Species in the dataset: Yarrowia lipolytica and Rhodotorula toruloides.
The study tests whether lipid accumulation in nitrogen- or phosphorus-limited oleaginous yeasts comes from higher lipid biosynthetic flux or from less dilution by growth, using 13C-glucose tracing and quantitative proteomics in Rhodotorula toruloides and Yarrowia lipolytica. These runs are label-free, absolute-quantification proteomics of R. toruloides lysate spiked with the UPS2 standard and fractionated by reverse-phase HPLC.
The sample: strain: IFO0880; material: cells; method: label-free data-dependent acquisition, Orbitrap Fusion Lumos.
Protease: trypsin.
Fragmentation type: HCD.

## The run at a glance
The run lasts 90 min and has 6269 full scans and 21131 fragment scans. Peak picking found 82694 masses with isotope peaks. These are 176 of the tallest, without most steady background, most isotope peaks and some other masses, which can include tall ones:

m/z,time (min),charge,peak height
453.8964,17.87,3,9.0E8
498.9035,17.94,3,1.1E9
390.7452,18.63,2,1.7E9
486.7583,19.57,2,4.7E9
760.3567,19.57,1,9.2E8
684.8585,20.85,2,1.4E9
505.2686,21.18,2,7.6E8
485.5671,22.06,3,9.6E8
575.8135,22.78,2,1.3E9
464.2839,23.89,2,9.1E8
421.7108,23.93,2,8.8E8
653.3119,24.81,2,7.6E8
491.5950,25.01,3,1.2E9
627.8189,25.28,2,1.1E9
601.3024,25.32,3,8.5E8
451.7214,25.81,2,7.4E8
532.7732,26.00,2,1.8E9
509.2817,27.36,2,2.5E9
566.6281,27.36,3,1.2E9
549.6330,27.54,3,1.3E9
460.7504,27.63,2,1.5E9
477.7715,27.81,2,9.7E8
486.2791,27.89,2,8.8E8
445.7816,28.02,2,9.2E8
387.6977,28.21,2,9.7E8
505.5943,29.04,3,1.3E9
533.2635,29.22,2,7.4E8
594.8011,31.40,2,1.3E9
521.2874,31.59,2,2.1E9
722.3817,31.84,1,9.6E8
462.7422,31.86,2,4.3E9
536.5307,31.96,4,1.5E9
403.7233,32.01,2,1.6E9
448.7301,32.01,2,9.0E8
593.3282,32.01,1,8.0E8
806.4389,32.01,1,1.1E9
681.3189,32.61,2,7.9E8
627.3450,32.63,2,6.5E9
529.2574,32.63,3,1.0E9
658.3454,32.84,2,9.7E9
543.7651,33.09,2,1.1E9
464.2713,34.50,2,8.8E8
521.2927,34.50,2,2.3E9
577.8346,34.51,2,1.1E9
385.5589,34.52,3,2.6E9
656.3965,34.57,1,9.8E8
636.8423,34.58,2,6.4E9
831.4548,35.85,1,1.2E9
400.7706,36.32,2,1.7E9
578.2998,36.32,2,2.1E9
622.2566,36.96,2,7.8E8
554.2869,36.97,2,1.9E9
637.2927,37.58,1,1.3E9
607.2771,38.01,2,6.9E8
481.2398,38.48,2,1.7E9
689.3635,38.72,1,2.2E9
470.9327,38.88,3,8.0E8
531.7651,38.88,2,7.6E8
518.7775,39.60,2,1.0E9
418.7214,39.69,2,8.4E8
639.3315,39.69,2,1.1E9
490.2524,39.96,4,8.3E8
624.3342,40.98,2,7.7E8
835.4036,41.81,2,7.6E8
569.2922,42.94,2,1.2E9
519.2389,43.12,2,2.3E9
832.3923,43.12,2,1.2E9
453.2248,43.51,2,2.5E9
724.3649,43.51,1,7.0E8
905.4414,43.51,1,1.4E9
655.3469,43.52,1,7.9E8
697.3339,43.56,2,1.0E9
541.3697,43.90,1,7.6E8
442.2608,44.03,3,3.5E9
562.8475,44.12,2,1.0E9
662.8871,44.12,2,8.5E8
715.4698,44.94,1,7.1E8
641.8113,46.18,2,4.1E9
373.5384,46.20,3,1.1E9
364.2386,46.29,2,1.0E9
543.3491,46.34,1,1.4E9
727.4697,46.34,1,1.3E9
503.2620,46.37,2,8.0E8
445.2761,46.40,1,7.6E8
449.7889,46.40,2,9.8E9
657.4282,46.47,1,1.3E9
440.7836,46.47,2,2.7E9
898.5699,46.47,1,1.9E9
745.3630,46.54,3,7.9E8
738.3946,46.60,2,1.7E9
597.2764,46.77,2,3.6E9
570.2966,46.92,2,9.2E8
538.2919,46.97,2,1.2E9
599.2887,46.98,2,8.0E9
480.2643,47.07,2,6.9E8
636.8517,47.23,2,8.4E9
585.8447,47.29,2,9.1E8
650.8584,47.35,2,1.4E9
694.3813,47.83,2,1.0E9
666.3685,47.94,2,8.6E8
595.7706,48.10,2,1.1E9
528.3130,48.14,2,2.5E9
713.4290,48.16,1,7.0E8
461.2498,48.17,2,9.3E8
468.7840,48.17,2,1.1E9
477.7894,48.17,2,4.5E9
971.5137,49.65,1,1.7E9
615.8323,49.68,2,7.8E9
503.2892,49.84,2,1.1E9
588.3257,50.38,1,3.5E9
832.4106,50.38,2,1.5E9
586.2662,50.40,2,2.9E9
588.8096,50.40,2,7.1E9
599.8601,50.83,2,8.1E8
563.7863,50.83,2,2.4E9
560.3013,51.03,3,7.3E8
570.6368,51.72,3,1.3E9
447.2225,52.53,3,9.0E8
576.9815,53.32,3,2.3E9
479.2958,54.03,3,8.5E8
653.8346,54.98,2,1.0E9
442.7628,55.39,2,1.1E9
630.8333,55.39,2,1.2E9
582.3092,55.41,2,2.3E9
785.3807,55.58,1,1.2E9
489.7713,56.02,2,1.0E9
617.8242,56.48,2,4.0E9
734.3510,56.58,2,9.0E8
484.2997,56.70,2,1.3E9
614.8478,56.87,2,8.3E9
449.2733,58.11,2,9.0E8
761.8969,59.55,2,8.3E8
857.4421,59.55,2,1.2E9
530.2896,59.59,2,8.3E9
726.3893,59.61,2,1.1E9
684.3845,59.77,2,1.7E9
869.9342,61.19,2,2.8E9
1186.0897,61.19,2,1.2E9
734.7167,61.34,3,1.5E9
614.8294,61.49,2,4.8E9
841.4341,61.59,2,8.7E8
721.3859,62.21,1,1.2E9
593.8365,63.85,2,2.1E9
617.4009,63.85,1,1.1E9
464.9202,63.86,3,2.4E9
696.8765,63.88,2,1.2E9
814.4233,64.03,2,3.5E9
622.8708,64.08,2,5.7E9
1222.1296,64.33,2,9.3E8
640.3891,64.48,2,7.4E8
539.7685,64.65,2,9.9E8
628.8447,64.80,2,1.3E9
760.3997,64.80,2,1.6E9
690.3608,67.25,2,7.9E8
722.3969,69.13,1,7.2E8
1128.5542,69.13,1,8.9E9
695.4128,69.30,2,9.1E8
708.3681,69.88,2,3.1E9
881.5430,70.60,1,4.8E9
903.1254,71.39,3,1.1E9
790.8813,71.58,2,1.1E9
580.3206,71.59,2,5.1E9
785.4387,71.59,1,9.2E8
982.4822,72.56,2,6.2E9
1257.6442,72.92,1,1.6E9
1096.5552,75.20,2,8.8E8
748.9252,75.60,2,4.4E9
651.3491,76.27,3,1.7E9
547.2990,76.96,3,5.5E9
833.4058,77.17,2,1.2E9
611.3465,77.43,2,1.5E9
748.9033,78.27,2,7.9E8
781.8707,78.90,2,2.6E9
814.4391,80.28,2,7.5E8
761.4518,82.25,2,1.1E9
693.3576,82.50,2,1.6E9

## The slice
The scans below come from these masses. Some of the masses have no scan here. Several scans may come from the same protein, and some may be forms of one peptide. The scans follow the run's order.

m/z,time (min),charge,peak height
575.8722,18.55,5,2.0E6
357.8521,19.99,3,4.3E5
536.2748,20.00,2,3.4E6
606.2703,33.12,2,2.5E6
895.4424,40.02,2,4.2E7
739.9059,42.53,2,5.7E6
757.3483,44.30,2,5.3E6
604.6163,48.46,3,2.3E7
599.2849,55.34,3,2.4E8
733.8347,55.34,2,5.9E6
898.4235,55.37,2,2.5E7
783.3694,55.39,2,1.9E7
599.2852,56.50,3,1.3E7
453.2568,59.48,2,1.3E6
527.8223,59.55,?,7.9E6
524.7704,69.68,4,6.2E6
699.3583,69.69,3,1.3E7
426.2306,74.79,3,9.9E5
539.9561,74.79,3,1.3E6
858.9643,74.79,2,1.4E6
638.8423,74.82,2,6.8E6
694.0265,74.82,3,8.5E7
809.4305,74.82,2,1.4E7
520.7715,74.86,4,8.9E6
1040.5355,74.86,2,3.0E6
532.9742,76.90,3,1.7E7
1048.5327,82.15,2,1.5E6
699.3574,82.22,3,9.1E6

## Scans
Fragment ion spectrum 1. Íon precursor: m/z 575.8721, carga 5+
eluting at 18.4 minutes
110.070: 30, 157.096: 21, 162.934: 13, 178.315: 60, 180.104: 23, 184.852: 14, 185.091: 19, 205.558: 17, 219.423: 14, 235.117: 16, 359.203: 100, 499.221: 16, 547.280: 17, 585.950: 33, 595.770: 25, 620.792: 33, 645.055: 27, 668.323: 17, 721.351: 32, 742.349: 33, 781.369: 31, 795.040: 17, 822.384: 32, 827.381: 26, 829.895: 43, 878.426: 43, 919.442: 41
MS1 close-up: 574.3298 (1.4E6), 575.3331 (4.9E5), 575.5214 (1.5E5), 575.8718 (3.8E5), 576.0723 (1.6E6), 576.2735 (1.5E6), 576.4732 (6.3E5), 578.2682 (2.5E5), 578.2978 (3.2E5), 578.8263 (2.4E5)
Best match: SPNPPSASSSAHPPPSSHPHPTSSSTPSR, strong, 90%
From: Uridine kinase (FGENESH: predicted gene_1.234, A0A0K3C6A2)
Peaks accounted for: 359.203 = y3, 878.426 = y17²⁺, 829.895 = y16²⁺, 919.442 = y9, 585.950 = y17³⁺, 742.349 = y22³⁺, 721.351 = y7, 822.384 = y8, 781.369 = y15²⁺, 110.070 = imm H, 827.381 = y25³⁺, 180.104 = y3²⁺, 157.096 = a2, 185.091 = b2, 795.040 = y24³⁺, 547.280 = y5, 235.117 = internal HP

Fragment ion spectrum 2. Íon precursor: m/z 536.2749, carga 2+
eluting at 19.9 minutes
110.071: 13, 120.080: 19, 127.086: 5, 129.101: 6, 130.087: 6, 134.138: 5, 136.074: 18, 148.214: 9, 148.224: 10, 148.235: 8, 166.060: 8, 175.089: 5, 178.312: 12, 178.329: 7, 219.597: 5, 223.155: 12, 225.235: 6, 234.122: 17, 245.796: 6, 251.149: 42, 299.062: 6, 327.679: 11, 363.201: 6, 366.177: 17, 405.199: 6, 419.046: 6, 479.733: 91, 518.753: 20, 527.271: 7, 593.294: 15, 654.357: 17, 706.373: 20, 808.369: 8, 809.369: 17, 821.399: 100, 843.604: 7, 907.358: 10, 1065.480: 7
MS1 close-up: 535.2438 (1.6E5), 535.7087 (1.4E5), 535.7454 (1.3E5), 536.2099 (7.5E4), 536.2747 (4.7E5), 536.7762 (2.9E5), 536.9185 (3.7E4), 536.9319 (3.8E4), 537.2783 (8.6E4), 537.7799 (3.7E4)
Best match: LHDLTESTR, strong, 90%
From: t-SNARE (AAT19DRAFT_16401, A0A2T0A391)
Peaks accounted for: 821.399 = y7, 479.733 = y8²⁺, 251.149 = b2, 706.373 = y6, 366.177 = b3, 593.294 = y5, 110.071 = imm H, 223.155 = a2, 527.271 = precursor-H2O²⁺, 363.201 = y3

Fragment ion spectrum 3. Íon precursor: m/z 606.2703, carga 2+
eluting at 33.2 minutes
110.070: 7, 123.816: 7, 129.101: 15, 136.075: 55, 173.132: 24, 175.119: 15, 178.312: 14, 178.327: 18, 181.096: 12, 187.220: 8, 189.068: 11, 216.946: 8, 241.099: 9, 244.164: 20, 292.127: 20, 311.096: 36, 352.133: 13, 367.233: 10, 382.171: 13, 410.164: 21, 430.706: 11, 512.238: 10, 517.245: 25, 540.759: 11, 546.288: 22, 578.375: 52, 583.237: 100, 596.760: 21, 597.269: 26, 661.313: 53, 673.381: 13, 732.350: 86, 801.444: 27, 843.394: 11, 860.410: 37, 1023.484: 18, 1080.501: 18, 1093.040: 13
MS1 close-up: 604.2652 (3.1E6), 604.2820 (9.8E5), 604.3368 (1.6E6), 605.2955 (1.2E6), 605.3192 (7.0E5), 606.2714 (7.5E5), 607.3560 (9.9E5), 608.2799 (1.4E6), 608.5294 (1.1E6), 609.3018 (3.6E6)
Best match: MGYQADELER, very strong, 99%
From: Phosphotransferase (FGENESH: predicted gene_12.176, A0A0K3CNU2)
Peaks accounted for: 732.350 = y6, 136.075 = imm Y, 661.313 = y5, 860.410 = y7, 597.269 = precursor-H2O²⁺, 546.288 = y4, 292.127 = internal YQ, 1023.484 = y8, 1080.501 = y9, 175.119 = y1, 352.133 = b3, 430.706 = y7²⁺, 843.394 = y7-NH3, 189.068 = b2, 540.759 = y9²⁺, 512.238 = y8²⁺

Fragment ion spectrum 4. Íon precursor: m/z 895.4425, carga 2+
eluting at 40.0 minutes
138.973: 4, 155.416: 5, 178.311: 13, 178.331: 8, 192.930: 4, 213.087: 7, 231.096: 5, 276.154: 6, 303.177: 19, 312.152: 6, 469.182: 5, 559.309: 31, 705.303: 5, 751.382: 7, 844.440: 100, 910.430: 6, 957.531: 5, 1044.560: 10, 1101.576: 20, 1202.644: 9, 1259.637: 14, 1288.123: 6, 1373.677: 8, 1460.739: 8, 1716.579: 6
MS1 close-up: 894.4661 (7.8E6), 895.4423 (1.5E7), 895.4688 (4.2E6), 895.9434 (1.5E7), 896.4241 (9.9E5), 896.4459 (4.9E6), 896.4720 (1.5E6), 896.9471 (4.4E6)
Best match: ETVSNGTGSIPSTPSVEK, very strong, 99%
From: Uridine kinase (FGENESH: predicted gene_1.234, A0A0K3C6A2)
Peaks accounted for: 844.440 = y8, 559.309 = y5, 1101.576 = y11, 1259.637 = y13, 1044.560 = y10, 1202.644 = y12, 1460.739 = y15, 1373.677 = y14, 213.087 = b2-H2O, 276.154 = y2, 312.152 = b3-H2O, 957.531 = y9, 231.096 = b2

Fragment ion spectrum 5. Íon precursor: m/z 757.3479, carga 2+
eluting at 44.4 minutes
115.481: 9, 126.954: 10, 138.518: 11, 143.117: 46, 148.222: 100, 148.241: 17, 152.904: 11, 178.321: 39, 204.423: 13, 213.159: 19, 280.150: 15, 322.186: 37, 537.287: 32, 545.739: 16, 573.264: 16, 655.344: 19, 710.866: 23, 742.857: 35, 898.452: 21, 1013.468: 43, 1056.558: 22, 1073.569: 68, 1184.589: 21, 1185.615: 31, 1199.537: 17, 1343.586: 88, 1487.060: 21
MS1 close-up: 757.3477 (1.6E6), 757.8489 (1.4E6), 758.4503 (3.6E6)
Best match: unidentified

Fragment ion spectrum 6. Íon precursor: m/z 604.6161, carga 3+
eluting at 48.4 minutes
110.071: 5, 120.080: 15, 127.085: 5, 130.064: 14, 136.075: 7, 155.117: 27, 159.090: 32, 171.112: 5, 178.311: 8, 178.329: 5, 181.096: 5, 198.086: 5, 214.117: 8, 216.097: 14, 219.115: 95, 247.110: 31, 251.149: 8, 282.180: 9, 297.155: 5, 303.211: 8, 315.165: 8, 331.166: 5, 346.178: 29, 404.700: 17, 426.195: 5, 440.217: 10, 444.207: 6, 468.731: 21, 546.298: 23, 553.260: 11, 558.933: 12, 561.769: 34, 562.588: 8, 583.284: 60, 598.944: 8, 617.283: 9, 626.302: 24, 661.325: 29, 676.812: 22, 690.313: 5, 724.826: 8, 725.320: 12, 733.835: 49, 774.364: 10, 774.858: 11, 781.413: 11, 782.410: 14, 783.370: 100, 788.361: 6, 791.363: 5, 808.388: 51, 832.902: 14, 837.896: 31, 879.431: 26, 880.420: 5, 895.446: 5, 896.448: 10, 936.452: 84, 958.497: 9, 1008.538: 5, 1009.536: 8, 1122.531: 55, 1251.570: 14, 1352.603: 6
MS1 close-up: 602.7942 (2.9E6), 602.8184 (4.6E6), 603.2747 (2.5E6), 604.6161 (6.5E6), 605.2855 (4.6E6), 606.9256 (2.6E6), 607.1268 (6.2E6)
Best match: M[Oxidation]VVNTEWGAFDNERK, very strong, 99%
From: Phosphotransferase (FGENESH: predicted gene_12.176, A0A0K3CNU2)
Peaks accounted for: 783.370 = y13²⁺, 219.115 = a2, 936.452 = y8, 583.284 = precursor-CH4SO³⁺, 1122.531 = y9, 808.388 = y6, 733.835 = y12²⁺, 561.769 = y9²⁺, 159.090 = imm W, 247.110 = b2, 661.325 = y5, 346.178 = b3, 879.431 = y7, 546.298 = y4, 676.812 = y11²⁺, 468.731 = y8²⁺, 404.700 = y6²⁺, 120.080 = imm F, 216.097 = internal NT, 1251.570 = y10, 832.902 = y14²⁺, 725.320 = y12-NH3²⁺, 553.260 = y9-NH3²⁺, 774.858 = y13-NH3²⁺, 774.364 = y13-H2O²⁺, 440.217 = y7²⁺, 282.180 = b3-CH4SO, 617.283 = y10-H2O²⁺, 724.826 = y12-H2O²⁺, 303.211 = y2, 598.944 = precursor-NH3³⁺, 214.117 = internal VN, 315.165 = internal VNT, 444.207 = internal VNTE, 690.313 = b6, 331.166 = y5²⁺, 791.363 = y6-NH3, 297.155 = internal VNT-H2O, 198.086 = internal NT-H2O

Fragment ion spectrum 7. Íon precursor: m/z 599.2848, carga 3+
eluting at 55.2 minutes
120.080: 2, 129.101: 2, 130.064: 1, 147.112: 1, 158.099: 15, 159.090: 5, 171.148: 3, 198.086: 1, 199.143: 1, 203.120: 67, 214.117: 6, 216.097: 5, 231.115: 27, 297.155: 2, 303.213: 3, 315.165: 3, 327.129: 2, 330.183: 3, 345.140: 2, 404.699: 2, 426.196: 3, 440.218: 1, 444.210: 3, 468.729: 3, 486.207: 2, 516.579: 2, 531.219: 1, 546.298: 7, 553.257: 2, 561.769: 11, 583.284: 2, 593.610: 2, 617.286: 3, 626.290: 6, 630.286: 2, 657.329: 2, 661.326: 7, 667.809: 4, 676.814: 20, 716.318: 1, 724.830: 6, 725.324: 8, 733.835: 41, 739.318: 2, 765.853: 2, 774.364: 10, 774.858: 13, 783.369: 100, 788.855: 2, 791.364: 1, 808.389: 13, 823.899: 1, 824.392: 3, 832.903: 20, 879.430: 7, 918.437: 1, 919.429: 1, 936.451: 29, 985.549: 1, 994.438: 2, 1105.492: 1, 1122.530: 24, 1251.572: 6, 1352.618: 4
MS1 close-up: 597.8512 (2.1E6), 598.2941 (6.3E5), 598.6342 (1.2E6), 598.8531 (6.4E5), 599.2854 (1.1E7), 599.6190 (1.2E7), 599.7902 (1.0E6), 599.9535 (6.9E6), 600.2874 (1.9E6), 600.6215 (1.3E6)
Compared with scan 6, the neutral mass is about 15.99 Da lighter. The peaks in common include scan 6's y8²⁺, y9, y9²⁺, y10, y11²⁺, y12²⁺, y13²⁺ and y14²⁺. Moved by the same mass: scan 6's b2 to 231.115, b3 to 330.183.
Best match: MVVNTEWGAFDNERK, very strong, 99%
From: Phosphotransferase (FGENESH: predicted gene_12.176, A0A0K3CNU2)
Peaks accounted for: 783.369 = y13²⁺, 203.120 = a2, 733.835 = y12²⁺, 936.451 = y8, 231.115 = b2, 1122.530 = y9, 676.814 = y11²⁺, 832.903 = y14²⁺, 808.389 = y6, 774.858 = y13-NH3²⁺, 561.769 = y9²⁺, 774.364 = y13-H2O²⁺, 725.324 = y12-NH3²⁺, 546.298 = y4, 879.430 = y7, 661.326 = y5, 626.290 = y10²⁺, 724.830 = y12-H2O²⁺, 1251.572 = y10, 214.117 = internal VN, 216.097 = internal NT, 159.090 = imm W, 1352.618 = y11, 667.809 = y11-H2O²⁺, 617.286 = y10-H2O²⁺, 444.210 = internal VNTE, 303.213 = y2, 468.729 = y8²⁺, 315.165 = internal VNT, 330.183 = b3, 171.148 = internal VV-CO, 824.392 = y14-NH3²⁺, 553.257 = y9-NH3²⁺, 327.129 = internal NTE-H2O, 345.140 = internal NTE, 120.080 = imm F, 297.155 = internal VNT-H2O, 404.699 = y6²⁺, 593.610 = precursor-NH3³⁺, 129.101 = y1-H2O, 531.219 = internal NTEW, 823.899 = y14-H2O²⁺, 919.429 = y8-NH3, 198.086 = internal NT-H2O, 147.112 = y1, 199.143 = internal VV, 791.364 = y6-NH3, 440.218 = y7²⁺, 918.437 = y8-H2O

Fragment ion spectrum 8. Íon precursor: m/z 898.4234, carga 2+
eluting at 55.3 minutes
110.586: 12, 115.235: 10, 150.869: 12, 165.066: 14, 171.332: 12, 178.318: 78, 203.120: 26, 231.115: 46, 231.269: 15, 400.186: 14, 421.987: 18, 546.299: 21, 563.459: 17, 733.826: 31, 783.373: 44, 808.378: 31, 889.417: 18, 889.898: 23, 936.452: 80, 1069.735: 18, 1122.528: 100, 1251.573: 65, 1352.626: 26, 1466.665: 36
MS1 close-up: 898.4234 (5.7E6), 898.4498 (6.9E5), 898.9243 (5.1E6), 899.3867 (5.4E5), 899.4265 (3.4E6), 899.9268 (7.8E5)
Same neutral mass as scan 7, at another charge and at about the same time. The peaks in common include scan 7's b2, y4, y8, y9, y10, y11, y12²⁺ and y13²⁺.
Best match: MVVNTEWGAFDNERK, very strong, 99%
From: Phosphotransferase (FGENESH: predicted gene_12.176, A0A0K3CNU2)
Peaks accounted for: 1122.528 = y9, 936.452 = y8, 1251.573 = y10, 231.115 = b2, 783.373 = y13²⁺, 1466.665 = y12, 733.826 = y12²⁺, 203.120 = a2, 1352.626 = y11, 546.299 = y4, 889.417 = precursor-H2O²⁺

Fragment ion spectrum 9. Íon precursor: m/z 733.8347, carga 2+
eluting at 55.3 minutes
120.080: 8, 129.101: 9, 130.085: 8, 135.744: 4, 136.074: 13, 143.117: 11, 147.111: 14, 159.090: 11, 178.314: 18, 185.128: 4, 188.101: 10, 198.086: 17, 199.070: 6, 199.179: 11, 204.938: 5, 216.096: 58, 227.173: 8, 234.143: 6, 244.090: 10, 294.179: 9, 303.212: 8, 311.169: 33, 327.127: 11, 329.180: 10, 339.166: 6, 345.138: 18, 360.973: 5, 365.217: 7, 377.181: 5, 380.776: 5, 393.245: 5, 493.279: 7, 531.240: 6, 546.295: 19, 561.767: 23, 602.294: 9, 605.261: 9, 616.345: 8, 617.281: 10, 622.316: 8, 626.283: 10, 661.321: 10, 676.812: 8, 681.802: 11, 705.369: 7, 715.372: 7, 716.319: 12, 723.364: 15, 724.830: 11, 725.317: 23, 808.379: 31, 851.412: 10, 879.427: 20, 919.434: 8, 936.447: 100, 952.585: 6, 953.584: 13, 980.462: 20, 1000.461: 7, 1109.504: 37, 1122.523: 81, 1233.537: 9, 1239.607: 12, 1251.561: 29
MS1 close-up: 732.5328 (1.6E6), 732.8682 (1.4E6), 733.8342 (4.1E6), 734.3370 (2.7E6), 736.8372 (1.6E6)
Relative to scan 8, the neutral mass is about 329.18 Da lighter. Shared peaks include that scan's y4, y8, y9 and y10.
Best match: NTEWGAFDNERK, very strong, 99%
From: Phosphotransferase (FGENESH: predicted gene_12.176, A0A0K3CNU2)
Peaks accounted for: 936.447 = y8, 1122.523 = y9, 216.096 = b2, 808.379 = y6, 1251.561 = y10, 561.767 = y9²⁺, 725.317 = precursor-NH3²⁺, 879.427 = y7, 546.295 = y4, 345.138 = b3, 198.086 = b2-H2O, 147.111 = y1, 159.090 = imm W, 724.830 = precursor-H2O²⁺, 327.127 = b3-H2O, 626.283 = y10²⁺, 661.321 = y5, 617.281 = y10-H2O²⁺, 244.090 = internal NE, 188.101 = a2, 129.101 = y1-H2O, 1233.537 = y10-H2O, 676.812 = y11²⁺, 303.212 = y2, 130.085 = y1-NH3, 120.080 = imm F, 919.434 = y8-NH3, 199.070 = b2-NH3

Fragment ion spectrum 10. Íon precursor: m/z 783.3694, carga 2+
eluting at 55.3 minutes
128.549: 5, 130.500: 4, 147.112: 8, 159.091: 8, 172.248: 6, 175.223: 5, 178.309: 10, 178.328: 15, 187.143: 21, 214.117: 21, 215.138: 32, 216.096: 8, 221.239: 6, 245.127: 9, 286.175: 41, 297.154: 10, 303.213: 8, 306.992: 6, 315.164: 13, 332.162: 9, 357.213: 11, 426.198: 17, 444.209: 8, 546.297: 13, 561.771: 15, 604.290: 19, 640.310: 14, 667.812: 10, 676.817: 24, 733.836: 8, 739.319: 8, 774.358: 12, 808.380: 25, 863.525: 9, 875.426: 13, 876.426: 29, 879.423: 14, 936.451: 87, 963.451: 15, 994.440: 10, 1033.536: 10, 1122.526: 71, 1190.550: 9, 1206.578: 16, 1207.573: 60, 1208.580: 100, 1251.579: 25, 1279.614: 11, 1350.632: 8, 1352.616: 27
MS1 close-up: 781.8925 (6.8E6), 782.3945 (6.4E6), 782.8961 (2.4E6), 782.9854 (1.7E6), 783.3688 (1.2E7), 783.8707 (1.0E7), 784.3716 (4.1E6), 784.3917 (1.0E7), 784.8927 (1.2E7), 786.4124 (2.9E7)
Relative to scan 9, this peptide measures about 99.07 Da heavier. The peaks in common include scan 9's y4, y6, y7, y8, y9, y9²⁺, y10 and y11²⁺. Shifted by that mass: that scan's b2 to 315.164 (b3 here), b3 to 444.209 (b4 here).
Best match: VNTEWGAFDNERK, very strong, 99%
From: Phosphotransferase (FGENESH: predicted gene_12.176, A0A0K3CNU2)
Peaks accounted for: 936.451 = y8, 1122.526 = y9, 1352.616 = y11, 1251.579 = y10, 808.380 = y6, 676.817 = y11²⁺, 214.117 = b2, 426.198 = b4-H2O, 561.771 = y9²⁺, 879.423 = y7, 546.297 = y4, 315.164 = b3, 774.358 = precursor-H2O²⁺, 297.154 = b3-H2O, 667.812 = y11-H2O²⁺, 444.209 = b4, 159.091 = imm W, 303.213 = y2, 733.836 = y12²⁺, 147.112 = y1, 216.096 = internal NT

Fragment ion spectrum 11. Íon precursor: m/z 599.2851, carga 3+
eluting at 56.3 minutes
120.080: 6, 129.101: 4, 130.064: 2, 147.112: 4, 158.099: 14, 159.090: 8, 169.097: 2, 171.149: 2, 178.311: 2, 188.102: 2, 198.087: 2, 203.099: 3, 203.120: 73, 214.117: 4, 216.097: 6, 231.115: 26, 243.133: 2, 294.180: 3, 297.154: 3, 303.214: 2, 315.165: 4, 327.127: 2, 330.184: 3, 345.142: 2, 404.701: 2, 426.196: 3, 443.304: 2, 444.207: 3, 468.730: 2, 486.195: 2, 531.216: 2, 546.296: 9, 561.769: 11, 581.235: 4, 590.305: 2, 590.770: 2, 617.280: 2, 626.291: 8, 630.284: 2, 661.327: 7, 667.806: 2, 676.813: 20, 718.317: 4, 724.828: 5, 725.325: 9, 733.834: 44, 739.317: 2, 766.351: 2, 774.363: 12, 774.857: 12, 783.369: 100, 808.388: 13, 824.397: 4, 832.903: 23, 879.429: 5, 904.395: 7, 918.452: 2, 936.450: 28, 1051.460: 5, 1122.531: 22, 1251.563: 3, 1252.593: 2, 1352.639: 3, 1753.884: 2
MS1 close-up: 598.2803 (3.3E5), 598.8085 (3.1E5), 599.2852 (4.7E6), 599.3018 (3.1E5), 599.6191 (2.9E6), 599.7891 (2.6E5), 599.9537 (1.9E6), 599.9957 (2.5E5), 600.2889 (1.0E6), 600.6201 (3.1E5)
Same precursor as scan 7. Recurring here: scan 7's y9, y9²⁺, y10, y10²⁺, y11²⁺, y12²⁺, y13²⁺ and y14²⁺.
Best match: MVVNTEWGAFDNERK, very strong, 99%
From: Phosphotransferase (FGENESH: predicted gene_12.176, A0A0K3CNU2)
Peaks accounted for: 783.369 = y13²⁺, 203.120 = a2, 733.834 = y12²⁺, 936.450 = y8, 231.115 = b2, 832.903 = y14²⁺, 1122.531 = y9, 676.813 = y11²⁺, 808.388 = y6, 774.857 = y13-NH3²⁺, 774.363 = y13-H2O²⁺, 561.769 = y9²⁺, 725.325 = y12-NH3²⁺, 546.296 = y4, 626.291 = y10²⁺, 159.090 = imm W, 661.327 = y5, 120.080 = imm F, 216.097 = internal NT, 879.429 = y7, 724.828 = y12-H2O²⁺, 147.112 = y1, 315.165 = internal VNT, 129.101 = y1-H2O, 214.117 = internal VN, 824.397 = y14-NH3²⁺, 1251.563 = y10, 444.207 = internal VNTE, 330.184 = b3, 297.154 = internal VNT-H2O, 404.701 = y6²⁺, 345.142 = internal NTE, 667.806 = y11-H2O²⁺, 303.214 = y2, 188.102 = internal NT-CO, 198.087 = internal NT-H2O, 327.127 = internal NTE-H2O, 617.280 = y10-H2O²⁺, 468.730 = y8²⁺, 531.216 = internal NTEW

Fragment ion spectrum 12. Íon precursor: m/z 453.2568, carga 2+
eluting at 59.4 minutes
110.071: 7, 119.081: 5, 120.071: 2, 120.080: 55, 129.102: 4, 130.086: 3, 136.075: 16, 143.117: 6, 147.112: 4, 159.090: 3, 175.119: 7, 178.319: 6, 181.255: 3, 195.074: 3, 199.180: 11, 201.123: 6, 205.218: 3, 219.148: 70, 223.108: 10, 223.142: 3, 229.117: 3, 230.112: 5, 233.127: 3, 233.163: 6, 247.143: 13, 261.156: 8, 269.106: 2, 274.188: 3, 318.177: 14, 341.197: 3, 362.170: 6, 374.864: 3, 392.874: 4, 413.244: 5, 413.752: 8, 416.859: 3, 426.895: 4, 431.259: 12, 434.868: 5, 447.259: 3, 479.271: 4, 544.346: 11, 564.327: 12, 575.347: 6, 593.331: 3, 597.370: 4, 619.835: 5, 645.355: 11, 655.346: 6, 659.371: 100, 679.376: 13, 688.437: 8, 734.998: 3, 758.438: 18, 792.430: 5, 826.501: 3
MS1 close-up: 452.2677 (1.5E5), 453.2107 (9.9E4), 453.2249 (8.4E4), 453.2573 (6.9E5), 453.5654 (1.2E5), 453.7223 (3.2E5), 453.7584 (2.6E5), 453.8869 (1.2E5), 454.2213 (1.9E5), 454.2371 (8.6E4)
Best match: FVDLLGGGK, very strong, 99%
From: t-SNARE (AAT19DRAFT_16401, A0A2T0A391)
Peaks accounted for: 659.371 = y7, 219.148 = a2, 120.080 = imm F, 758.438 = y8, 318.177 = y4, 247.143 = b2, 431.259 = y5, 544.346 = y6, 645.355 = b6, 261.156 = y3, 201.123 = internal DL-CO, 362.170 = b3, 129.102 = y1-H2O, 147.112 = y1, 229.117 = internal DL, 130.086 = y1-NH3

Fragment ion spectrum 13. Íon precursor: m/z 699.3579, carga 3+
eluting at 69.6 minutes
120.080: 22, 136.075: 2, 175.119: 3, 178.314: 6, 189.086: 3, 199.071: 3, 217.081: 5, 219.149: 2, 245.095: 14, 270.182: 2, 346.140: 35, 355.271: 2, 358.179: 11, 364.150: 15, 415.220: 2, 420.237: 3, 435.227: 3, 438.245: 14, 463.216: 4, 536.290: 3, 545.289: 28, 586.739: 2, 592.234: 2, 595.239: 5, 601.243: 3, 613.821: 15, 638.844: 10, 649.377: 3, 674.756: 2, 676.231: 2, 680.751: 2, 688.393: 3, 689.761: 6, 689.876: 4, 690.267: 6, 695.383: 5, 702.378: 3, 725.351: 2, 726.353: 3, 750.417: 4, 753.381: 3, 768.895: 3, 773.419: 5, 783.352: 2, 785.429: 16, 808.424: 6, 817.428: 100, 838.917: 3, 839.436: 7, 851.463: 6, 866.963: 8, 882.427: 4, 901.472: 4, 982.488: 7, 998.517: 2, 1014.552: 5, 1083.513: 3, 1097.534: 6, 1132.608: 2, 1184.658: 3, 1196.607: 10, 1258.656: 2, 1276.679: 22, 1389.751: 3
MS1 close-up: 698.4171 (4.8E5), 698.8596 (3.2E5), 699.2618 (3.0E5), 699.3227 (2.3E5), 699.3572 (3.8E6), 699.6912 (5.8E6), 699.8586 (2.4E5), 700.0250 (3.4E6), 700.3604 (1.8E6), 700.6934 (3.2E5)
Best match: DTFVPM[Oxidation]IPSYIQHIPHGK, strong, 90%
From: Phosphotransferase (FGENESH: predicted gene_12.176, A0A0K3CNU2)
Peaks accounted for: 817.428 = y14²⁺, 346.140 = b3-H2O, 120.080 = imm F, 1276.679 = y11, 785.429 = y14-CH4SO²⁺, 364.150 = b3, 438.245 = y4, 245.095 = internal PM[Oxidation], 358.179 = internal PM[Oxidation]I, 638.844 = y11²⁺, 866.963 = y15²⁺, 808.424 = y14-H2O²⁺, 217.081 = b2, 695.383 = y12²⁺, 463.216 = b4, 1389.751 = y12, 726.353 = internal PSYIQH, 199.071 = b2-H2O, 189.086 = a2, 688.393 = y6, 768.895 = y13²⁺, 420.237 = y4-H2O, 136.075 = imm Y, 1258.656 = y11-H2O

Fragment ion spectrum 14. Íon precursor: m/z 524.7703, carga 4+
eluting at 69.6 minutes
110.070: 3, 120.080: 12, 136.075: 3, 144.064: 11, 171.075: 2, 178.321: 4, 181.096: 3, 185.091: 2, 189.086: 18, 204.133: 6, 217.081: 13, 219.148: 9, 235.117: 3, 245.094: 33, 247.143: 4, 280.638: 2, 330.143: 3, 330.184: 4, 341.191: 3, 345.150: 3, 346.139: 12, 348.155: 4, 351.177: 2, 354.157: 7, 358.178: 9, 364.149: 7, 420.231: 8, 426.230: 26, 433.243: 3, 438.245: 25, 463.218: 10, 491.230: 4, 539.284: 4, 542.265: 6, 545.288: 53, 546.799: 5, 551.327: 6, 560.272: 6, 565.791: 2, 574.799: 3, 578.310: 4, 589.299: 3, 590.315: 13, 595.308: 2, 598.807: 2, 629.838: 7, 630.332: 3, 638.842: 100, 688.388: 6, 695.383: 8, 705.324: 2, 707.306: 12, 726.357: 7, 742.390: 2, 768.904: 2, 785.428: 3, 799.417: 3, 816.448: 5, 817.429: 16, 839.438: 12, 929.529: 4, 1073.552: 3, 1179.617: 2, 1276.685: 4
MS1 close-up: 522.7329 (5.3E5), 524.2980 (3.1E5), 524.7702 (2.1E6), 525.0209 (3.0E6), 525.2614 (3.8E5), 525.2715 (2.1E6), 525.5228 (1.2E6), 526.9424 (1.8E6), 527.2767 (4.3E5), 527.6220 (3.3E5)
Same neutral mass as scan 13, in a different charge state and at about the same time. Shared peaks include that scan's b4, y4, y6, y11, y11²⁺, y12²⁺, y13²⁺ and y14²⁺.
Best match: DTFVPM[Oxidation]IPSYIQHIPHGK, very strong, 99%
From: Phosphotransferase (FGENESH: predicted gene_12.176, A0A0K3CNU2)
Peaks accounted for: 638.842 = y11²⁺, 545.288 = y14³⁺, 245.094 = internal PM[Oxidation], 426.230 = y11³⁺, 438.245 = y4, 189.086 = a2, 817.429 = y14²⁺, 590.315 = y10²⁺, 217.081 = b2, 346.139 = b3-H2O, 707.306 = b6, 120.080 = imm F, 463.218 = b4, 358.178 = internal PM[Oxidation]I, 219.148 = internal FV-CO, 695.383 = y12²⁺, 420.231 = y4-H2O, 726.357 = internal PSYIQH, 629.838 = y11-H2O²⁺, 364.149 = b3, 688.388 = y6, 560.272 = b5, 204.133 = y2, 542.265 = internal PM[Oxidation]IPS, 551.327 = y5, 546.799 = y9²⁺, 816.448 = y7, 348.155 = internal PSY, 578.310 = y15³⁺, 929.529 = y8, 491.230 = internal FVPM[Oxidation], 247.143 = internal FV, 1276.685 = y11, 110.070 = imm H, 136.075 = imm Y, 630.332 = y11-NH3²⁺, 235.117 = internal PH, 589.299 = internal PSYIQ, 330.143 = internal PSY-H2O, 785.428 = y14-CH4SO²⁺, 799.417 = y7-NH3, 341.191 = y3, 705.324 = internal PM[Oxidation]IPSY, 185.091 = internal PS, 1179.617 = y10, 768.904 = y13²⁺

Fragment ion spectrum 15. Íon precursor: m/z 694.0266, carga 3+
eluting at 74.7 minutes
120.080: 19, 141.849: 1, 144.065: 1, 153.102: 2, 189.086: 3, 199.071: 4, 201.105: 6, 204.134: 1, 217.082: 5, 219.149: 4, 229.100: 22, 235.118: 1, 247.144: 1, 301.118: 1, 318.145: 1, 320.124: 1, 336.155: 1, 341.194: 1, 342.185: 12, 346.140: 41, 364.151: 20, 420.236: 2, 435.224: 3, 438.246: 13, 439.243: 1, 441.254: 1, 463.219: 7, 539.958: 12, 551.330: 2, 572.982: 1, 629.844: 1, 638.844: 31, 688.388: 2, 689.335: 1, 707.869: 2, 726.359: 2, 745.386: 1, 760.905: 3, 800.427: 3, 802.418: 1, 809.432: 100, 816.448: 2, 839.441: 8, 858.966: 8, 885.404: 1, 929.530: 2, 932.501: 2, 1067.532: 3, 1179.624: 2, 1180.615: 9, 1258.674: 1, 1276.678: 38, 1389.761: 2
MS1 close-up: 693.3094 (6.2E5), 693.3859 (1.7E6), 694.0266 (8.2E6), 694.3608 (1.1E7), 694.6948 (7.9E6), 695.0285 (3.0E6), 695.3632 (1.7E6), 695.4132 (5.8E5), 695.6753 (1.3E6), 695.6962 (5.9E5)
Relative to scan 13, this peptide measures about 15.99 Da lighter. Recurring here: that scan's b2, b3, b4, y4, y6, y11, y11²⁺ and y12. Shifted by that mass, divided by the ion's charge: that scan's y13²⁺ to 760.905, y14²⁺ to 809.432, y15²⁺ to 858.966.
Best match: DTFVPMIPSYIQHIPHGK, very strong, 99%
From: Phosphotransferase (FGENESH: predicted gene_12.176, A0A0K3CNU2)
Peaks accounted for: 809.432 = y14²⁺, 346.140 = b3-H2O, 1276.678 = y11, 638.844 = y11²⁺, 229.100 = internal PM, 364.151 = b3, 120.080 = imm F, 438.246 = y4, 342.185 = internal PMI, 858.966 = y15²⁺, 463.219 = b4, 201.105 = internal PM-CO, 217.082 = b2, 219.149 = internal FV-CO, 199.071 = b2-H2O, 760.905 = y13²⁺, 435.224 = a4, 189.086 = a2, 800.427 = y14-H2O²⁺, 420.236 = y4-H2O, 551.330 = y5, 932.501 = y16²⁺, 816.448 = y7, 929.530 = y8, 688.388 = y6, 1389.761 = y12, 726.359 = internal PSYIQH, 1179.624 = y10, 336.155 = a3, 341.194 = y3, 247.144 = internal FV, 629.844 = y11-H2O²⁺, 572.982 = y15³⁺, 1258.674 = y11-H2O, 204.134 = y2, 689.335 = internal PMIPSY, 235.118 = internal PH, 441.254 = internal VPMI

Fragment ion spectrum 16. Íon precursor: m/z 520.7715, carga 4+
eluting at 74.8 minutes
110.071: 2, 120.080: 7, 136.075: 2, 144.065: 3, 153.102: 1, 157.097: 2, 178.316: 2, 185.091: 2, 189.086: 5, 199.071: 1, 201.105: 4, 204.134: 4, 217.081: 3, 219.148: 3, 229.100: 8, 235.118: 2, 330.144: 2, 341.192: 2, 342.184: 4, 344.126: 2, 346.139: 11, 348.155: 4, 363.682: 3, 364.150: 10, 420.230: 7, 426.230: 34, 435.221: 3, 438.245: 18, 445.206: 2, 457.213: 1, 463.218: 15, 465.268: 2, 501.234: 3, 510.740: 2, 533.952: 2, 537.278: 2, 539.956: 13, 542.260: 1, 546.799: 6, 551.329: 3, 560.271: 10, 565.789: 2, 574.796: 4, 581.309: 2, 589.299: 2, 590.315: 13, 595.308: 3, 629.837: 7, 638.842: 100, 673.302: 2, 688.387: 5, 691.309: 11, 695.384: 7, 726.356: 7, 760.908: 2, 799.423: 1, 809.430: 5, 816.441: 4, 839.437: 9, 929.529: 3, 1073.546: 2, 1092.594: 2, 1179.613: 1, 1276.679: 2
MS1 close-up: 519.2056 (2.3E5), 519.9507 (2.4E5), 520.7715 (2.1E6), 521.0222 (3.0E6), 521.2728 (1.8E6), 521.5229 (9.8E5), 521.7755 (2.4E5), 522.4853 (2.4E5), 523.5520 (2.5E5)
The same neutral mass as scan 15, at another charge and at about the same time. Recurring here: scan 15's y5, y6, y7, y8, y11, y11²⁺, y13²⁺ and y14²⁺.
Best match: DTFVPMIPSYIQHIPHGK, very strong, 99%
From: Phosphotransferase (FGENESH: predicted gene_12.176, A0A0K3CNU2)
Peaks accounted for: 638.842 = y11²⁺, 426.230 = y11³⁺, 438.245 = y4, 463.218 = b4, 590.315 = y10²⁺, 539.956 = y14³⁺, 346.139 = b3-H2O, 691.309 = b6, 364.150 = b3, 560.271 = b5, 229.100 = internal PM, 120.080 = imm F, 695.384 = y12²⁺, 629.837 = y11-H2O²⁺, 726.356 = internal PSYIQH, 546.799 = y9²⁺, 809.430 = y14²⁺, 688.387 = y6, 189.086 = a2, 816.441 = y7, 201.105 = internal PM-CO, 348.155 = internal PSY, 204.134 = y2, 342.184 = internal PMI, 929.529 = y8, 551.329 = y5, 217.081 = b2, 435.221 = a4, 589.299 = internal PSYIQ, 673.302 = b6-H2O, 185.091 = internal PS, 235.118 = internal PH, 136.075 = imm Y, 330.144 = internal PSY-H2O, 341.192 = y3, 110.071 = imm H, 1276.679 = y11, 157.097 = internal PS-CO, 760.908 = y13²⁺, 1092.594 = y9, 581.309 = y10-H2O²⁺, 465.268 = y8²⁺, 445.206 = b4-H2O, 799.423 = y7-NH3, 199.071 = b2-H2O, 542.260 = b5-H2O

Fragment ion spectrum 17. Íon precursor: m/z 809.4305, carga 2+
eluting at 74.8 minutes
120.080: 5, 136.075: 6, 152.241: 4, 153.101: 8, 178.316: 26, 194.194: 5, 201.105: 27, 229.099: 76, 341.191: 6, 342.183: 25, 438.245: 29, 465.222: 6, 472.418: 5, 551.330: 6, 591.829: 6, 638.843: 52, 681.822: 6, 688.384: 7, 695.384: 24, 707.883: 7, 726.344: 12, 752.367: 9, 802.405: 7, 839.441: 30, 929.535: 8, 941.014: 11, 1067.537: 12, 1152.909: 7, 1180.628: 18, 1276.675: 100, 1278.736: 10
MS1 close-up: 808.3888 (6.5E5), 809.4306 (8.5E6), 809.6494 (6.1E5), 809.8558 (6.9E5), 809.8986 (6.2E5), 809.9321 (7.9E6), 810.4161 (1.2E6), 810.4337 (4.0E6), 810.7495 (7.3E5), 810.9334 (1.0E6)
Relative to scan 16, the neutral mass is about 462.21 Da lighter. Shared peaks include scan 16's y3, y4, y5, y6, y8, y11, y11²⁺ and y12²⁺. Shifted by that mass: that scan's b6 to 229.099 (b2 here).
Best match: PMIPSYIQHIPHGK, very strong, 99%
From: Phosphotransferase (FGENESH: predicted gene_12.176, A0A0K3CNU2)
Peaks accounted for: 1276.675 = y11, 229.099 = b2, 638.843 = y11²⁺, 438.245 = y4, 201.105 = a2, 342.183 = b3, 695.384 = y12²⁺, 1180.628 = b10, 1067.537 = b9, 929.535 = y8, 688.384 = y6, 802.405 = b7, 341.191 = y3, 136.075 = imm Y, 551.330 = y5

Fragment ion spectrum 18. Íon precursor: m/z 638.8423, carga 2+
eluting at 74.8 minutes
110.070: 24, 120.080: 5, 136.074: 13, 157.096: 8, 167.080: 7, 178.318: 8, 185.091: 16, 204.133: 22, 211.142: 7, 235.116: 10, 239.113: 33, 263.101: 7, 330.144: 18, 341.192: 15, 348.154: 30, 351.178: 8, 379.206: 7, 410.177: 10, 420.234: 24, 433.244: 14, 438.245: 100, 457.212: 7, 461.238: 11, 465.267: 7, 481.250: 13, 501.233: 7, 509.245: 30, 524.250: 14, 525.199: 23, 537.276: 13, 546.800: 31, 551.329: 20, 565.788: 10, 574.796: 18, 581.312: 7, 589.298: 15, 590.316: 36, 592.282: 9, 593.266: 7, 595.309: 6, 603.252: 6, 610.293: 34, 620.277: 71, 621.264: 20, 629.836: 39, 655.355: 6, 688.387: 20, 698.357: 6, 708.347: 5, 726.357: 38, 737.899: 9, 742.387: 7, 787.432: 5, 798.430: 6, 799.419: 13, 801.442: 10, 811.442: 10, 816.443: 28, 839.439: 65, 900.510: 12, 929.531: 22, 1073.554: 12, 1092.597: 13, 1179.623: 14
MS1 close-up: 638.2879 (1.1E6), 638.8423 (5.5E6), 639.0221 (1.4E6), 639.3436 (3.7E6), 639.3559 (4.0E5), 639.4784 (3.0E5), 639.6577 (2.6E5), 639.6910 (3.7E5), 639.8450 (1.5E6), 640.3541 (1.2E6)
Compared with scan 17, this peptide measures about 341.18 Da lighter. The two peak together, so the shorter may have broken off the longer in the ion source. Recurring here: that scan's y3, y4, y5, y6 and y8. Moved by the same mass: that scan's b7 to 461.238 (b4 here), b9 to 726.357 (b6 here), b10 to 839.439 (b7 here).
Best match: PSYIQHIPHGK, very strong, 99%
From: Phosphotransferase (FGENESH: predicted gene_12.176, A0A0K3CNU2)
Peaks accounted for: 438.245 = y4, 839.439 = b7, 629.836 = precursor-H2O²⁺, 726.357 = b6, 590.316 = y10²⁺, 546.800 = y9²⁺, 348.154 = b3, 816.443 = y7, 110.070 = imm H, 420.234 = y4-H2O, 929.531 = y8, 204.133 = y2, 551.329 = y5, 688.387 = y6, 330.144 = b3-H2O, 185.091 = b2, 589.298 = b5, 341.192 = y3, 1179.623 = y10, 433.244 = a4, 799.419 = y7-NH3, 1092.597 = y9, 537.276 = b9²⁺, 136.074 = imm Y, 1073.554 = b9, 461.238 = b4, 565.788 = b10²⁺, 811.442 = a7, 157.096 = a2, 465.267 = y8²⁺, 379.206 = internal IQH, 167.080 = b2-H2O, 211.142 = internal IP, 581.312 = y10-H2O²⁺, 698.357 = a6, 708.347 = b6-H2O

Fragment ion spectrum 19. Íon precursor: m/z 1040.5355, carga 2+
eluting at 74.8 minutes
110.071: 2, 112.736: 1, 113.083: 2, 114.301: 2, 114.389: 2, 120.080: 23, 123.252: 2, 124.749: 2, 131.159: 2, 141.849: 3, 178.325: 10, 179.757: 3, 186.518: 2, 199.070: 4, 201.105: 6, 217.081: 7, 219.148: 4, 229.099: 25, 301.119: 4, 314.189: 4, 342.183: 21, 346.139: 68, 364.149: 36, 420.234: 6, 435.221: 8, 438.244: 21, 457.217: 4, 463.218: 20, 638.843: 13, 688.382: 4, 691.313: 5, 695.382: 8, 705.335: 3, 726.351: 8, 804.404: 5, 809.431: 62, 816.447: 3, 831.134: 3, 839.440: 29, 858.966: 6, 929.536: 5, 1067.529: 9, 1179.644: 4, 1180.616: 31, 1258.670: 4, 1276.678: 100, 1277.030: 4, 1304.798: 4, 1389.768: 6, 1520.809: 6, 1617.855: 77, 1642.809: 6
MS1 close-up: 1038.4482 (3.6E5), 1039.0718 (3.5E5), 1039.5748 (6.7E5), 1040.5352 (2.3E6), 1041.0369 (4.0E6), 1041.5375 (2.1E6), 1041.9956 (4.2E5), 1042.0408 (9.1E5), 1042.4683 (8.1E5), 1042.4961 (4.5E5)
Same neutral mass as scan 16, in a different charge state and at about the same time. Shared peaks include scan 16's y4, y6, y7, y8, y11, y11²⁺, y12²⁺ and y14²⁺.
Best match: DTFVPMIPSYIQHIPHGK, very strong, 99%
From: Phosphotransferase (FGENESH: predicted gene_12.176, A0A0K3CNU2)
Peaks accounted for: 1276.678 = y11, 1617.855 = y14, 346.139 = b3-H2O, 809.431 = y14²⁺, 364.149 = b3, 229.099 = internal PM, 120.080 = imm F, 342.183 = internal PMI, 438.244 = y4, 463.218 = b4, 638.843 = y11²⁺, 435.221 = a4, 726.351 = internal PSYIQH, 695.382 = y12²⁺, 217.081 = b2, 858.966 = y15²⁺, 420.234 = y4-H2O, 1520.809 = y13, 1389.768 = y12, 201.105 = internal PM-CO, 1642.809 = b14, 691.313 = b6, 804.404 = b7, 929.536 = y8, 1258.670 = y11-H2O, 1179.644 = y10, 199.070 = b2-H2O, 688.382 = y6, 816.447 = y7, 110.071 = imm H

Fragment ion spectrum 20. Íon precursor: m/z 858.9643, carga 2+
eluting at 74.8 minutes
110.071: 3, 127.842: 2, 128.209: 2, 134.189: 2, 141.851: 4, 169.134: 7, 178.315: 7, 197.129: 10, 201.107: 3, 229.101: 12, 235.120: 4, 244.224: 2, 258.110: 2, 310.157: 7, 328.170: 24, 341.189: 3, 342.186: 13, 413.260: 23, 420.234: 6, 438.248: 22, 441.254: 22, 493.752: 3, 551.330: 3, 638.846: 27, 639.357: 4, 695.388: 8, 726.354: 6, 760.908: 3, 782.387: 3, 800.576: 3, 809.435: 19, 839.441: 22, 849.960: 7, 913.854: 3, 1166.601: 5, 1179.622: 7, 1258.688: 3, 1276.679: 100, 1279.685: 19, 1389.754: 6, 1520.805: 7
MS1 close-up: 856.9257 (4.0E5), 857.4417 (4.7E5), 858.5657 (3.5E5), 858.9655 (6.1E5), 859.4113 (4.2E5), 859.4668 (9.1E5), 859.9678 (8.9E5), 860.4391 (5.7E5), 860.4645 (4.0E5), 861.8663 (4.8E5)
Compared with scan 17, the neutral mass is about 99.07 Da heavier. The two peak together, so the shorter may have broken off the longer in the ion source. Recurring here: that scan's y3, y4, y5, y11, y11²⁺ and y12²⁺. Moved by the same mass: that scan's b2 to 328.170 (b3 here), b3 to 441.254 (b4 here), b9 to 1166.601 (b10 here), b10 to 1279.685 (b11 here).
Best match: VPMIPSYIQHIPHGK, very strong, 99%
From: Phosphotransferase (FGENESH: predicted gene_12.176, A0A0K3CNU2)
Peaks accounted for: 1276.679 = y11, 638.846 = y11²⁺, 328.170 = b3, 413.260 = a4, 438.248 = y4, 441.254 = b4, 1279.685 = b11, 809.435 = y14²⁺, 342.186 = internal PMI, 229.101 = internal PM, 197.129 = b2, 695.388 = y12²⁺, 1520.805 = y13, 169.134 = a2, 310.157 = b3-H2O, 1179.622 = y10, 849.960 = precursor-H2O²⁺, 1389.754 = y12, 420.234 = y4-H2O, 726.354 = internal PSYIQH, 1166.601 = b10, 235.120 = internal PH, 551.330 = y5, 760.908 = y13²⁺, 1258.688 = y11-H2O, 341.189 = y3, 201.107 = internal PM-CO, 110.071 = imm H

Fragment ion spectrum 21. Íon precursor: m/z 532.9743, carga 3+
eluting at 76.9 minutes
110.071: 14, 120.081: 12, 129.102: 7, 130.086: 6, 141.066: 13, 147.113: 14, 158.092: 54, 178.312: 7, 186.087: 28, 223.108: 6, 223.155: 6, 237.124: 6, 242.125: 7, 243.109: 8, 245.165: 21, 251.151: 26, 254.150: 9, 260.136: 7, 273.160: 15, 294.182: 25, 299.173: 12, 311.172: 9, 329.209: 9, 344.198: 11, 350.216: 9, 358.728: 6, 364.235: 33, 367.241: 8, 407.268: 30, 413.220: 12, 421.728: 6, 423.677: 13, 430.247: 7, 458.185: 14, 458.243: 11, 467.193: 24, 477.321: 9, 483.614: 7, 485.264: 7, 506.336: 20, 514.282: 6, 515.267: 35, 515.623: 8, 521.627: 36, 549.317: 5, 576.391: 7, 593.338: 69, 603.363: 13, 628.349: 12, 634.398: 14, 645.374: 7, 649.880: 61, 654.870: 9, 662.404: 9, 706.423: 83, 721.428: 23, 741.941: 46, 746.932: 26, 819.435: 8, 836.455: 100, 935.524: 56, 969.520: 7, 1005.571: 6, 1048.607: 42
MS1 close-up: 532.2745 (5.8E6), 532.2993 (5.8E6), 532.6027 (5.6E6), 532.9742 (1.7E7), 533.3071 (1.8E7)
Best match: NALLHLVDSQVLFK, very strong, 99%
From: Phosphotransferase (FGENESH: predicted gene_12.176, A0A0K3CNU2)
Peaks accounted for: 836.455 = y7, 706.423 = y12²⁺, 593.338 = y10²⁺, 649.880 = y11²⁺, 935.524 = y8, 158.092 = a2, 741.941 = y13²⁺, 1048.607 = y9, 364.235 = internal LLH, 407.268 = y3, 186.087 = b2, 251.151 = internal LH, 294.182 = y2, 721.428 = y6, 506.336 = y4, 634.398 = y5, 110.071 = imm H, 147.113 = y1, 120.081 = imm F, 299.173 = b3, 662.404 = b6, 477.321 = internal LLHL, 819.435 = y7-NH3, 129.102 = y1-H2O, 645.374 = b6-NH3, 223.155 = internal LH-CO, 130.086 = y1-NH3, 549.317 = b5

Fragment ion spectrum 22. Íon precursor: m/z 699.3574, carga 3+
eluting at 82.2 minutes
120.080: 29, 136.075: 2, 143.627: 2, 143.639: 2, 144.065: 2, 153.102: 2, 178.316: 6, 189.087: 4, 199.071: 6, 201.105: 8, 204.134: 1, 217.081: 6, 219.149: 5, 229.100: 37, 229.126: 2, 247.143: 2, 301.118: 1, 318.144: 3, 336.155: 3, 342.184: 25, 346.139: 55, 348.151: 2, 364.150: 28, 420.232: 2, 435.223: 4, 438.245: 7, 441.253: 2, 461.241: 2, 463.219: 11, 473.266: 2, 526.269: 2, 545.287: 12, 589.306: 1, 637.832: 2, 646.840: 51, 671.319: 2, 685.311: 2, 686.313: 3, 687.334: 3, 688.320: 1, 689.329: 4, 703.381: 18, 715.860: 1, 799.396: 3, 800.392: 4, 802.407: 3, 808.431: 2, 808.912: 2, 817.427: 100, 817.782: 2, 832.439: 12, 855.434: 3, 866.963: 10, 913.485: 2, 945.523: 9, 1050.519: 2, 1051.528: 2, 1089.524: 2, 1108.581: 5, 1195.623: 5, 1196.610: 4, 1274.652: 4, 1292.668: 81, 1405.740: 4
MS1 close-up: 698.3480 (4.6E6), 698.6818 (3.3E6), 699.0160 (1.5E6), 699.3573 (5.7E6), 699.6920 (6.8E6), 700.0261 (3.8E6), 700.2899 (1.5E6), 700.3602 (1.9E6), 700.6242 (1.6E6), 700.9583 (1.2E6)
The same precursor as scan 13, but 13 min later. A modification may sit on another residue here, which would move the fragments between the two sites. Recurring here: scan 13's b2, b3, b4, y4, y14²⁺ and y15²⁺.
Best match: DTFVPMIPSYIQH[Oxidation]IPHGK, very strong, 98%
From: Phosphotransferase (FGENESH: predicted gene_12.176, A0A0K3CNU2)
Peaks accounted for: 817.427 = y14²⁺, 1292.668 = y11, 346.139 = b3-H2O, 646.840 = y11²⁺, 229.100 = internal PM, 120.080 = imm F, 364.150 = b3, 342.184 = internal PMI, 703.381 = y12²⁺, 832.439 = y7, 463.219 = b4, 866.963 = y15²⁺, 945.523 = y8, 201.105 = internal PM-CO, 438.245 = y4, 217.081 = b2, 199.071 = b2-H2O, 219.149 = internal FV-CO, 1195.623 = y10, 1108.581 = y9, 435.223 = a4, 189.087 = a2, 1274.652 = y11-H2O, 689.329 = internal PMIPSY, 336.155 = a3, 441.253 = internal VPMI, 808.431 = y14-H2O²⁺, 473.266 = y8²⁺, 526.269 = internal PMIPS, 461.241 = internal IPSY, 247.143 = internal FV, 136.075 = imm Y, 637.832 = y11-H2O²⁺, 420.232 = y4-H2O, 808.912 = y14-NH3²⁺, 589.306 = y10-H2O²⁺, 204.134 = y2

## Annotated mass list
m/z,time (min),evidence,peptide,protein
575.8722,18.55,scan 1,SPNPPSASSSAHPPPSSHPHPTSSSTPSR,Uridine kinase (A0A0K3C6A2)
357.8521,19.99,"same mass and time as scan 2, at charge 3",LHDLTESTR,t-SNARE (A0A2T0A391)
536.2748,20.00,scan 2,LHDLTESTR,t-SNARE (A0A2T0A391)
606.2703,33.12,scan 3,MGYQADELER,Phosphotransferase (A0A0K3CNU2)
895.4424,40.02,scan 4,ETVSNGTGSIPSTPSVEK,Uridine kinase (A0A0K3C6A2)
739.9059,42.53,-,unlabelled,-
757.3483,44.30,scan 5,unlabelled,-
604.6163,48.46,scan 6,M[Oxidation]VVNTEWGAFDNERK,Phosphotransferase (A0A0K3CNU2)
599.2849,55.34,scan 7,MVVNTEWGAFDNERK,Phosphotransferase (A0A0K3CNU2)
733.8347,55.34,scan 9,NTEWGAFDNERK,Phosphotransferase (A0A0K3CNU2)
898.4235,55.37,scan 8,MVVNTEWGAFDNERK,Phosphotransferase (A0A0K3CNU2)
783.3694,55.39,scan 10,VNTEWGAFDNERK,Phosphotransferase (A0A0K3CNU2)
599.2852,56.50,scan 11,MVVNTEWGAFDNERK,Phosphotransferase (A0A0K3CNU2)
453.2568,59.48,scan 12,FVDLLGGGK,t-SNARE (A0A2T0A391)
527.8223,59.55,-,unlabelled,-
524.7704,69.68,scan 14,DTFVPM[Oxidation]IPSYIQHIPHGK,Phosphotransferase (A0A0K3CNU2)
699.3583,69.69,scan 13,DTFVPM[Oxidation]IPSYIQHIPHGK,Phosphotransferase (A0A0K3CNU2)
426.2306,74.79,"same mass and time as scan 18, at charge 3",PSYIQHIPHGK,Phosphotransferase (A0A0K3CNU2)
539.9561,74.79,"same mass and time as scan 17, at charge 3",PMIPSYIQHIPHGK,Phosphotransferase (A0A0K3CNU2)
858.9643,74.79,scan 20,VPMIPSYIQHIPHGK,Phosphotransferase (A0A0K3CNU2)
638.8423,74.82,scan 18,PSYIQHIPHGK,Phosphotransferase (A0A0K3CNU2)
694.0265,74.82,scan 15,DTFVPMIPSYIQHIPHGK,Phosphotransferase (A0A0K3CNU2)
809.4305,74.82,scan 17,PMIPSYIQHIPHGK,Phosphotransferase (A0A0K3CNU2)
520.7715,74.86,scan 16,DTFVPMIPSYIQHIPHGK,Phosphotransferase (A0A0K3CNU2)
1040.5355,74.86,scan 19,DTFVPMIPSYIQHIPHGK,Phosphotransferase (A0A0K3CNU2)
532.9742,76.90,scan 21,NALLHLVDSQVLFK,Phosphotransferase (A0A0K3CNU2)
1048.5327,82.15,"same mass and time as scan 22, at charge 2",DTFVPMIPSYIQH[Oxidation]IPHGK,Phosphotransferase (A0A0K3CNU2)
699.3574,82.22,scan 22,DTFVPMIPSYIQH[Oxidation]IPHGK,Phosphotransferase (A0A0K3CNU2)

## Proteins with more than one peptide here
- Scans 1 and 4: 2 peptides of Uridine kinase (FGENESH: predicted gene_1.234, A0A0K3C6A2). These scans cover residues 4-32 and 273-290 of its 551 residues.
- Scans 2 and 12: 2 peptides of t-SNARE (AAT19DRAFT_16401, A0A2T0A391). These scans cover residues 54-62 and 71-79 of its 275 residues.
- Scans 3, 6, 7, 8, 9, 10, 11, 13, 14, 15, 16, 17, 18, 19, 20, 21 and 22: 9 peptides of Phosphotransferase (FGENESH: predicted gene_12.176, A0A0K3CNU2). These scans cover residues 62-79, 252-261, 270-284 and 322-335 of its 504 residues.